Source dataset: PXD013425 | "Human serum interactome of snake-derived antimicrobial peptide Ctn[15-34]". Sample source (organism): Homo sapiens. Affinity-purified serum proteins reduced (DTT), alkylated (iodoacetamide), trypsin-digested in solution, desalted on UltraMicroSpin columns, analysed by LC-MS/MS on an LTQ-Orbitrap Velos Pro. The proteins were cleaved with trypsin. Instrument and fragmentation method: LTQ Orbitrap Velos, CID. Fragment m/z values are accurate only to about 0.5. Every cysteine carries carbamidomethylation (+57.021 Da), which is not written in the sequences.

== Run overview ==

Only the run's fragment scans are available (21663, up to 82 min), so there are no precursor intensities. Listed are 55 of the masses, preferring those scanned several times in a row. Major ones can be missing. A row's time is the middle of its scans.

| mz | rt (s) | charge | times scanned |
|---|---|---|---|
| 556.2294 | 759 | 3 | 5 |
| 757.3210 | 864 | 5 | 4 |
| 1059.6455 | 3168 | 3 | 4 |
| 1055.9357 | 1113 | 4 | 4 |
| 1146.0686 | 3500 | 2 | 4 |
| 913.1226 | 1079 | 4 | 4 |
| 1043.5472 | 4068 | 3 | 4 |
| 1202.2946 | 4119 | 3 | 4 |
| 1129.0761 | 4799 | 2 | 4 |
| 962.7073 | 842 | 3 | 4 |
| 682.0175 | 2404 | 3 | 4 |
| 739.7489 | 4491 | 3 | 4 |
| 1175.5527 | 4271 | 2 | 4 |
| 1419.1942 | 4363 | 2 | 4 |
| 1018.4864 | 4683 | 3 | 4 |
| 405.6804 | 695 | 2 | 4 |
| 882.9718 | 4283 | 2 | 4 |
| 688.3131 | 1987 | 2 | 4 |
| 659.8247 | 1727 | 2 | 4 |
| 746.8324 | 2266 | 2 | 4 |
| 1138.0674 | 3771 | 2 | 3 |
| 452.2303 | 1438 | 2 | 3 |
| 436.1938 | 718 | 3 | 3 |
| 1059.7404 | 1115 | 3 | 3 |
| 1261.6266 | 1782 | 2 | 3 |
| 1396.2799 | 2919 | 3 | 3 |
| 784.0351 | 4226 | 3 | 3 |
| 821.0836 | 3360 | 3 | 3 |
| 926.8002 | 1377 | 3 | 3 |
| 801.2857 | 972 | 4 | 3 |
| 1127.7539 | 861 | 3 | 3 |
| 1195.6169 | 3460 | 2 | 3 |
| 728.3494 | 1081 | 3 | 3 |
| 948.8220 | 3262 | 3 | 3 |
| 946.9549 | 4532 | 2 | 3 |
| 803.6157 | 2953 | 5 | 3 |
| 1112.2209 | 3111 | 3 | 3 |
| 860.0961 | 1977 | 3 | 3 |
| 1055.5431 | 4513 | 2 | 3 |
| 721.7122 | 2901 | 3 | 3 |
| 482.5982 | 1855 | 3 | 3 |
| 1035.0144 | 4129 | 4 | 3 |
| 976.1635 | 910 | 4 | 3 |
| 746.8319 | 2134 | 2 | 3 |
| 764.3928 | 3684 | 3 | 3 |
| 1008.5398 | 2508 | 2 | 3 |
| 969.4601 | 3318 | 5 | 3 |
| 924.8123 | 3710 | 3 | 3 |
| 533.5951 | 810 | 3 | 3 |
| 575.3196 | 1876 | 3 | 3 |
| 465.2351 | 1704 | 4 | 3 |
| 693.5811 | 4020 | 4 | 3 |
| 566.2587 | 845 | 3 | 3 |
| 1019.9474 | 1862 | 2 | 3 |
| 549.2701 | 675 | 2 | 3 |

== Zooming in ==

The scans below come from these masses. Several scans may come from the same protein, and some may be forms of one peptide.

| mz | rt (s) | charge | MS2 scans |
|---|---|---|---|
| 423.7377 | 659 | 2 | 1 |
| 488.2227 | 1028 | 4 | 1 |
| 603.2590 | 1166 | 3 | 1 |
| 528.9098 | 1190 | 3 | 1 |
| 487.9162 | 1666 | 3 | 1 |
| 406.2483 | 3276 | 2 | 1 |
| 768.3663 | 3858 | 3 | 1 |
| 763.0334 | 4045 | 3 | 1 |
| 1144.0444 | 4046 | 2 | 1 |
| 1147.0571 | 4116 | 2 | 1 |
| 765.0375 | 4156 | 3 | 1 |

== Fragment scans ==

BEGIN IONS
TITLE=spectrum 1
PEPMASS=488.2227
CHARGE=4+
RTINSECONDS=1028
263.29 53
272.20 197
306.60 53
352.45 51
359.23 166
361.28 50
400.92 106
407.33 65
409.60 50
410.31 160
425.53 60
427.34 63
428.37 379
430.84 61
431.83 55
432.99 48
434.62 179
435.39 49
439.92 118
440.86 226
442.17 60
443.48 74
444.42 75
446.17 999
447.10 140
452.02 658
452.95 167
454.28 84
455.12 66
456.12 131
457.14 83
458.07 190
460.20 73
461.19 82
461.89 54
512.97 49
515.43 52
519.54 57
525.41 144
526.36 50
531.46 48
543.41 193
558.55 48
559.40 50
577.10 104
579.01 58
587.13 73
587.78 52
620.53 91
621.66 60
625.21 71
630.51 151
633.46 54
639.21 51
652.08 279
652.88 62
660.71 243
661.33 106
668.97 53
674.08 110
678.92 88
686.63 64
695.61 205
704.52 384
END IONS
First choice: Q[Deamidated]SLGHGQ[Deamidated]HGSGSGQSPSPSR
Match probability: 45%
Alternative assignments: Q[Deamidated]SLGHGQHGSGSGQ[Deamidated]SPSPSR - 20%; QSLGHGQ[Deamidated]HGSGSGQ[Deamidated]SPSPSR - 15%; none of these - 20%
The peaks do not settle the modification site.
From: Hornerin (HRNR, Q86YZ3)
Peak annotations under the best match: y3 at 359.23 | y4 at 446.17 | y5 at 543.41 | y6 at 630.51 | y9^2 at 452.02 | b14^2 at 660.71 | b15^2 at 704.52 | y4+i at 447.10

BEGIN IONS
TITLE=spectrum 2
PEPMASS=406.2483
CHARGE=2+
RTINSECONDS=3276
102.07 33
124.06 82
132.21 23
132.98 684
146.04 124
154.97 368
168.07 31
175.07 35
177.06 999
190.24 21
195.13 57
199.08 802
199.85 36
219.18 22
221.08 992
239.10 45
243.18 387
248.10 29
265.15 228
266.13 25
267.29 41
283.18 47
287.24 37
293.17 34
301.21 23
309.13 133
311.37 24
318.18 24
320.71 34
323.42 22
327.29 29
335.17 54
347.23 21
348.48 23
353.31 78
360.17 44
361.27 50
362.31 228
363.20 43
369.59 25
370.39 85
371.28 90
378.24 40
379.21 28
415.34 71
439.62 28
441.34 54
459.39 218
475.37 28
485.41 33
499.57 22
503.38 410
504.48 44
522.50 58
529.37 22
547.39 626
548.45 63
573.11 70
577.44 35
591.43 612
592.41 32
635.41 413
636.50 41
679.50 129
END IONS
First choice: none found

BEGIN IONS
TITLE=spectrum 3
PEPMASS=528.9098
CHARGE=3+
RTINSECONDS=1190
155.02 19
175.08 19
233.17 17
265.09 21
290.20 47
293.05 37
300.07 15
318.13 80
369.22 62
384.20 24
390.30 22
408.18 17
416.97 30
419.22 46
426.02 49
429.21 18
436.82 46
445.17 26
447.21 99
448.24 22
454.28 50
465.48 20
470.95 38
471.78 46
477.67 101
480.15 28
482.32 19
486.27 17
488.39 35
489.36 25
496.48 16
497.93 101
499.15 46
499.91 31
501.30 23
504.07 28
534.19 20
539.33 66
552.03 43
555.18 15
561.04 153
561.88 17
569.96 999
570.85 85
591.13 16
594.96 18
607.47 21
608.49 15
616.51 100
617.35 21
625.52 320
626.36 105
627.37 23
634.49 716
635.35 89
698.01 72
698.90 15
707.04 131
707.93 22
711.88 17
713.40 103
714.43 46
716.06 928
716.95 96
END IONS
First choice: GPYESGSGHSSGLGHR
Match probability: 99%
From: Hornerin (HRNR, Q86YZ3)
Peak annotations: y3 at 369.22 | y5 at 539.33 | y6 at 626.36 | y7 at 713.40 | y9^2 at 454.28 | y10^2 at 497.93 | y12^2 at 569.96 | y13^2 at 634.49 | y14^2 at 716.06 | y14^3 at 477.67 | b3 at 318.13 | b4 at 447.21 | b5 at 534.19 | b9^2 at 436.82 | y13-H2O^2 at 625.52 | y14-H2O^2 at 707.04 | a3 at 290.20 | b4+i at 448.24 | y6+i at 627.37 | y7+i at 714.43

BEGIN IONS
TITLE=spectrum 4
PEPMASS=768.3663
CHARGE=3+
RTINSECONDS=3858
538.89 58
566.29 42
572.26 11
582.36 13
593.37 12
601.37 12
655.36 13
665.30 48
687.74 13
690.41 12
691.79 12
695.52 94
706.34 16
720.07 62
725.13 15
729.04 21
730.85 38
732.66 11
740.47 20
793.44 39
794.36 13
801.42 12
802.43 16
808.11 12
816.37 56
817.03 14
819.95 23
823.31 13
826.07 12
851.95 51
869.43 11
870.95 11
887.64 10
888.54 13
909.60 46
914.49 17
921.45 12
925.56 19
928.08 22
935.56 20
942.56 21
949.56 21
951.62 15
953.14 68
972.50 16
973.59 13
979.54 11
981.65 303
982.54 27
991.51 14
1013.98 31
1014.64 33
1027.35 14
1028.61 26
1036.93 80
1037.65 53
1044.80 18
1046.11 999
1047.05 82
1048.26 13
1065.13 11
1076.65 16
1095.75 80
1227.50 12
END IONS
First choice: IVEGSDAEIGM[Oxidation]SPWQVMLFR and a sodium ion in place of a proton (+21.982 Da), position not fixed by the fragments
Match probability: 90%
From: Prothrombin (F2, P00734)
Peak annotations: y4 at 566.29 | y5 at 665.30 | y6 at 793.44 | y8^2 at 538.89 | y13^2 at 816.37 | y14^2 at 851.95 | y15^2 at 909.60 | y16^2 at 953.14 | y17^2 at 981.65 | y18^2 at 1046.11 | y19^2 at 1095.75 | b15^2 at 819.95 | y18-H2O^2 at 1036.93 | y6+i at 794.36

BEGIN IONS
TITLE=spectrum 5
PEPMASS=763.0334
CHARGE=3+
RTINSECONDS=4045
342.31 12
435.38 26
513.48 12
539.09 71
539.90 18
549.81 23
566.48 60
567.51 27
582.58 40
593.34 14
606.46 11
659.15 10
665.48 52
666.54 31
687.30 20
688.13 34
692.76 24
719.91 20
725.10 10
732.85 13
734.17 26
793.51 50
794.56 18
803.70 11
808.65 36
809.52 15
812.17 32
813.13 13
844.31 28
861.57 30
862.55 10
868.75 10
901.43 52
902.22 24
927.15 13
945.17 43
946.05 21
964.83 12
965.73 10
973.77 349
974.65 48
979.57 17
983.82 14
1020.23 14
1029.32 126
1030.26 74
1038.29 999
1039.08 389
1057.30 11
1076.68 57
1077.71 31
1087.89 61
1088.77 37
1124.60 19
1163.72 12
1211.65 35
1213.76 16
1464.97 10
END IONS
Compared with scan 4, this peptide measures about 16.00 Da lighter. Recurring here: scan 4's y4, y5, y6 and y8^2. Shifted by that mass, divided by the ion's charge: scan 4's b15^2 to 812.17, y13^2 to 808.65, y15^2 to 901.43, y16^2 to 945.17, y17^2 to 973.77.
First choice: IVEGSDAEIGMSPWQVMLFR plus a sodium ion in place of a proton (+21.982 Da), site not determined
Match probability: 90%
From: Prothrombin (F2, P00734)
Peak annotations: y3 at 435.38 | y4 at 566.48 | y5 at 665.48 | y6 at 793.51 | y8 at 1076.68 | y8^2 at 539.09 | y9^2 at 582.58 | y13^2 at 808.65 | y15^2 at 901.43 | y16^2 at 945.17 | y17^2 at 973.77 | y18^2 at 1038.29 | y19^2 at 1087.89 | b3 at 342.31 | b11 at 1124.60 | b12 at 1211.65 | b15^2 at 812.17 | b16^2 at 861.57 | y18-H2O^2 at 1029.32 | y4+i at 567.51 | y6+i at 794.56 | y8+i at 1077.71

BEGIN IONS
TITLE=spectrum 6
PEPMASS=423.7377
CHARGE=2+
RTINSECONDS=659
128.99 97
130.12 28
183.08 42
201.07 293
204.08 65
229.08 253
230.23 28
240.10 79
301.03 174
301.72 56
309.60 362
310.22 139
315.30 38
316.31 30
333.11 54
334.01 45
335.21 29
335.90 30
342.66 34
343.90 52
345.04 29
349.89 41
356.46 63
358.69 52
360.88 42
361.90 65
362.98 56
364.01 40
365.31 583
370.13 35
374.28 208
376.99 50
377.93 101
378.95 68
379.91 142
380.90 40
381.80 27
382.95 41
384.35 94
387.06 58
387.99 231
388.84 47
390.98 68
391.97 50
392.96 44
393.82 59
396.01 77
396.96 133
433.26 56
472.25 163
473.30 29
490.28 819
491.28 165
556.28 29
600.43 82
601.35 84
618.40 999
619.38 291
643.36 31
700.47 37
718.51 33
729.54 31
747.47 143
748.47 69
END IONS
First choice: VEKGTQGK
Match probability: 99%
From: Alpha-1-antitrypsin (SERPINA1, P01009)
Peak annotations: y2 at 204.08 | y4 at 433.26 | y5 at 490.28 | y6 at 618.40 | y6^2 at 309.60 | y7 at 747.47 | y7^2 at 374.28 | b2 at 229.08 | b6 at 643.36 | b7 at 700.47 | y1-H2O at 128.99 | y5-H2O at 472.25 | y6-H2O at 600.43 | y6-NH3 at 601.35 | y7-H2O^2 at 365.31 | a2 at 201.07 | y5+i at 491.28 | y6+i at 619.38 | y7+i at 748.47

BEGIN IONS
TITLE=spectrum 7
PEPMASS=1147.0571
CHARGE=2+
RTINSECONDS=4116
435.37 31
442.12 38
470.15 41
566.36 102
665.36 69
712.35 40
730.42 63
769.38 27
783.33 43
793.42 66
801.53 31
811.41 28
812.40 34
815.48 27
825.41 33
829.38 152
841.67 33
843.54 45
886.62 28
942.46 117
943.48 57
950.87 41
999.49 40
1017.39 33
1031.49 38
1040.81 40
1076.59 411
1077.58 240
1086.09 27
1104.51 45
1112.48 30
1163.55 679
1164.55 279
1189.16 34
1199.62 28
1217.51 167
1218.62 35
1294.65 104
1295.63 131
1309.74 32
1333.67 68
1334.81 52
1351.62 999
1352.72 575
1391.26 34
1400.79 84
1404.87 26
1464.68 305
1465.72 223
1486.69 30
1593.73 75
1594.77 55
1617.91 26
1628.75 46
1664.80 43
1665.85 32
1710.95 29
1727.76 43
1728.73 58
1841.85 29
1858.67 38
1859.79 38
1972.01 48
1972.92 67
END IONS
Against scan 5, this peptide measures about 6.02 Da heavier. The peaks in common include scan 5's y3, y4, y5, y6 and y8. Moved by the same mass: that scan's b12 to 1217.51.
First choice: IVEGS[Formyl]DAEIGMSPWQVMLFR
Match probability: 80%
Alternative assignments: [Formyl]-IVEGSDAEIGMSPWQVMLFR - 5%; none of these - 15%
The peaks do not settle the modification site.
From: Prothrombin (F2, P00734)
Peak annotations under the best match: y3 at 435.37 | y4 at 566.36 | y5 at 665.36 | y6 at 793.42 | y8 at 1076.59 | y9 at 1163.55 | y10 at 1294.65 | y11 at 1351.62 | y12 at 1464.68 | y13 at 1593.73 | y14 at 1664.80 | b8 at 829.38 | b9 at 942.46 | b10 at 999.49 | b12 at 1217.51 | b15 at 1628.75 | b16 at 1727.76 | b17 at 1858.67 | b18 at 1972.01 | y11-H2O at 1333.67 | b8-H2O at 811.41 | b11-H2O at 1112.48 | b12-H2O at 1199.62 | b17-NH3 at 1841.85 | b9+i at 943.48 | y8+i at 1077.58 | y9+i at 1164.55 | b12+i at 1218.62 | y11-H2O+i at 1334.81 | y11+i at 1352.72 | y12+i at 1465.72 | y13+i at 1594.77 | y14+i at 1665.85 | b17+i at 1859.79 | b18+i at 1972.92

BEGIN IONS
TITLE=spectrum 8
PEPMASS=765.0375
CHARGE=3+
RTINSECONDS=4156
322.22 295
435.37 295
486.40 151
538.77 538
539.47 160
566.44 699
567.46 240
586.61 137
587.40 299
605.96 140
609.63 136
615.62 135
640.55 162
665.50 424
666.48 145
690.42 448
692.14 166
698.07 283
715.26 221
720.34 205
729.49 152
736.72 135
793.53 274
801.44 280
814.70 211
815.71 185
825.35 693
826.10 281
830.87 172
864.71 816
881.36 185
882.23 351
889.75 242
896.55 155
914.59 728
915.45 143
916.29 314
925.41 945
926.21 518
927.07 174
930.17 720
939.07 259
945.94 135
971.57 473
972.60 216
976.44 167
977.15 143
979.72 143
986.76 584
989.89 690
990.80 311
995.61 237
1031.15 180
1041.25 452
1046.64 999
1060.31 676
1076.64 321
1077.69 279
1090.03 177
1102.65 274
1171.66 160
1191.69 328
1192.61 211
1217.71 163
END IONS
Relative to scan 5, this peptide measures about 6.01 Da heavier. The peaks in common include scan 5's y3, y4, y5, y6 and y8. Shifted by that mass, divided by the ion's charge: that scan's b12 to 1217.71, b16^2 to 864.71, y17^2 to 976.44, y18^2 to 1041.25.
First choice: IVEGSDAEIGMS[Formyl]PWQVMLFR
Match probability: 90%
From: Prothrombin (F2, P00734)
Peak annotations: y2 at 322.22 | y3 at 435.37 | y4 at 566.44 | y5 at 665.50 | y6 at 793.53 | y7 at 979.72 | y8 at 1076.64 | y9 at 1191.69 | y11^2 at 690.42 | y17^2 at 976.44 | y18^2 at 1041.25 | b8 at 801.44 | b9 at 914.59 | b10 at 971.57 | b11 at 1102.65 | b12 at 1217.71 | b12^2 at 609.63 | b16^2 at 864.71 | b17^2 at 930.17 | b18^2 at 986.76 | b19^2 at 1060.31 | y16-H2O^2 at 939.07 | b9-H2O at 896.55 | b5 or b10^2 at 486.40 | y4+i at 567.46 | y5+i at 666.48 | b9+i at 915.45 | b10+i at 972.60 | y8+i at 1077.69 | y9+i at 1192.61

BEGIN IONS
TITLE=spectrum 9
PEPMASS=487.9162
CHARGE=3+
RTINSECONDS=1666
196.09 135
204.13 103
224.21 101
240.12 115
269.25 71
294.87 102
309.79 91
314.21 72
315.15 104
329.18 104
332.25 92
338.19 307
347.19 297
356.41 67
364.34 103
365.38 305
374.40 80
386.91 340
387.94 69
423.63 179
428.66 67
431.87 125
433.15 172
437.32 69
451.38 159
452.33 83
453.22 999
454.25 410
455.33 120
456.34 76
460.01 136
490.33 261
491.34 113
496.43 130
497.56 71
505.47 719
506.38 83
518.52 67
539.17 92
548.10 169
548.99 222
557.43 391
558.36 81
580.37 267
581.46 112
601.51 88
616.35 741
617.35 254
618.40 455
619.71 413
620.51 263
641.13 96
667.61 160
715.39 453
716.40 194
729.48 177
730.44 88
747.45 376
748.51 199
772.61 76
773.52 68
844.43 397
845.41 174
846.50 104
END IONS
Compared with scan 6, the neutral mass is about 615.27 Da heavier. Shared peaks include scan 6's y2, y4, y5, y6 and y6^2. Shifted by that mass: scan 6's b2 to 844.43 (b7 here).
First choice: QINDYVE[Dehydrated]KGTQGK
Match probability: 50%
Alternative assignments: QIND[Dehydrated]YVEKGTQGK - 30%; none of these - 20%
The peaks do not settle the modification site.
From: Alpha-1-antitrypsin (SERPINA1, P01009), if the peptide is right
Peak annotations under the best match: y2 at 204.13 | y3 at 332.25 | y4 at 433.15 | y5 at 490.33 | y6 at 618.40 | y6^2 at 309.79 | y7 at 729.48 | y7^2 at 365.38 | y9^2 at 496.43 | y12^2 at 667.61 | b7 at 844.43 | y3-H2O at 314.21 | b2-H2O at 224.21 | b3-H2O at 338.19 | b4-H2O at 453.22 | b5-H2O at 616.35 | b6-H2O at 715.39 | b4-H2O+i at 454.25 | y5+i at 491.34 | b5-H2O+i at 617.35 | b6-H2O+i at 716.40 | y7+i at 730.44 | b7+i at 845.41

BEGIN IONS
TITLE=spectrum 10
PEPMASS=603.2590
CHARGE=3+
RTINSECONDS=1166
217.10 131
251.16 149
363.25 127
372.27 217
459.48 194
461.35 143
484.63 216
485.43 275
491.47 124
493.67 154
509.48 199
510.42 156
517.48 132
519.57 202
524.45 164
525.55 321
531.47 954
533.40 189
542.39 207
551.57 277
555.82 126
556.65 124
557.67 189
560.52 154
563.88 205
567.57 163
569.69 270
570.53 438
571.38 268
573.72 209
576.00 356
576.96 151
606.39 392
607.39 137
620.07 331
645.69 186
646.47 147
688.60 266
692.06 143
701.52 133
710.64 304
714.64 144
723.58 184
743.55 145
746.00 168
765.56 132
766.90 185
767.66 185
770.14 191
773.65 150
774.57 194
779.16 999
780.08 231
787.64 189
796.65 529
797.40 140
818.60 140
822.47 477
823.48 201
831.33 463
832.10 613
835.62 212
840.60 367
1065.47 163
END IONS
First choice: TDTS[Formyl]HHDQDHPTFNK
Match probability: 80%
Alternative assignments: TDT[Formyl]SHHDQDHPTFNK - 10%
The peaks do not settle the modification site.
From: Alpha-1-antitrypsin (SERPINA1, P01009)
Peak annotations under the best match: y4 at 509.48 | y5 at 606.39 | y6 at 743.55 | y9^2 at 551.57 | y10^2 at 620.07 | y11^2 at 688.60 | y12^2 at 746.00 | y13^2 at 796.65 | y13^3 at 531.47 | b2 at 217.10 | b5 at 570.53 | b7 at 822.47 | b9 at 1065.47 | b9^2 at 533.40 | b13^2 at 774.57 | b14^2 at 831.33 | b9-H2O^2 at 524.45 | b12-H2O^2 at 692.06 | b13-H2O^2 at 765.56 | y5+i at 607.39 | b7+i at 823.48

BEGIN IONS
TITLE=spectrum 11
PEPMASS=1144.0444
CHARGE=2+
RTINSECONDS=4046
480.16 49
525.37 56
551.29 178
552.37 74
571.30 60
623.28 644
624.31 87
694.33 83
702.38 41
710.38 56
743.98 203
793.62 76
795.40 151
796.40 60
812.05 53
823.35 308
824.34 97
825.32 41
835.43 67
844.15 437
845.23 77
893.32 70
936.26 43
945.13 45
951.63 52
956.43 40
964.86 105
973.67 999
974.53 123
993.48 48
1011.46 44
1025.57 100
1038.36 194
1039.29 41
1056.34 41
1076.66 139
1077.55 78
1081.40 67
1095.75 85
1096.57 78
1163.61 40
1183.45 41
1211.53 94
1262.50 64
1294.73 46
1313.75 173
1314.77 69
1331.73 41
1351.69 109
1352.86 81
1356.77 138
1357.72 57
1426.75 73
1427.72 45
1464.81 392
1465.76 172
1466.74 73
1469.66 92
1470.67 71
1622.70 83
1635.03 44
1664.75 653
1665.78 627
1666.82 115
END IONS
First choice: no reliable match

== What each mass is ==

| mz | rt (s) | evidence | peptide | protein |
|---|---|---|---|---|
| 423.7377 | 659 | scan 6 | VEKGTQGK | SERPINA1 |
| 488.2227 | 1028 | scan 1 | Q[Deamidated]SLGHGQ[Deamidated]HGSGSGQSPSPSR (site uncertain) | HRNR |
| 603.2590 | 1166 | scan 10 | TDTS[Formyl]HHDQDHPTFNK (site uncertain) | SERPINA1 |
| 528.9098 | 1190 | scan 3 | GPYESGSGHSSGLGHR | HRNR |
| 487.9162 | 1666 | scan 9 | QINDYVE[Dehydrated]KGTQGK (uncertain) | SERPINA1, if the peptide is right |
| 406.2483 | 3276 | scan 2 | unassigned | - |
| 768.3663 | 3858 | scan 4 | IVEGSDAEIGM[Oxidation]SPWQVMLFR with a sodium ion in place of a proton (+21.982 Da) (unlocalised) | F2 |
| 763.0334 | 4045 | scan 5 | IVEGSDAEIGMSPWQVMLFR, carrying a sodium ion in place of a proton (+21.982 Da) at an undetermined site | F2 |
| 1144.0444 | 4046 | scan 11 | unassigned | - |
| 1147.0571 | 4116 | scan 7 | IVEGS[Formyl]DAEIGMSPWQVMLFR (site uncertain) | F2 |
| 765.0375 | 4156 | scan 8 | IVEGSDAEIGMS[Formyl]PWQVMLFR | F2 |

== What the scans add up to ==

- Scans 1 and 3: 2 peptides of Hornerin (HRNR, Q86YZ3). These scans cover residues 992-1011 and 1038-1053 of its 2850 residues.
- Scans 6 and 10: 2 peptides of Alpha-1-antitrypsin (SERPINA1, P01009). These scans cover residues 35-49 and 185-192 of its 418 residues. Scan 9 may belong here too.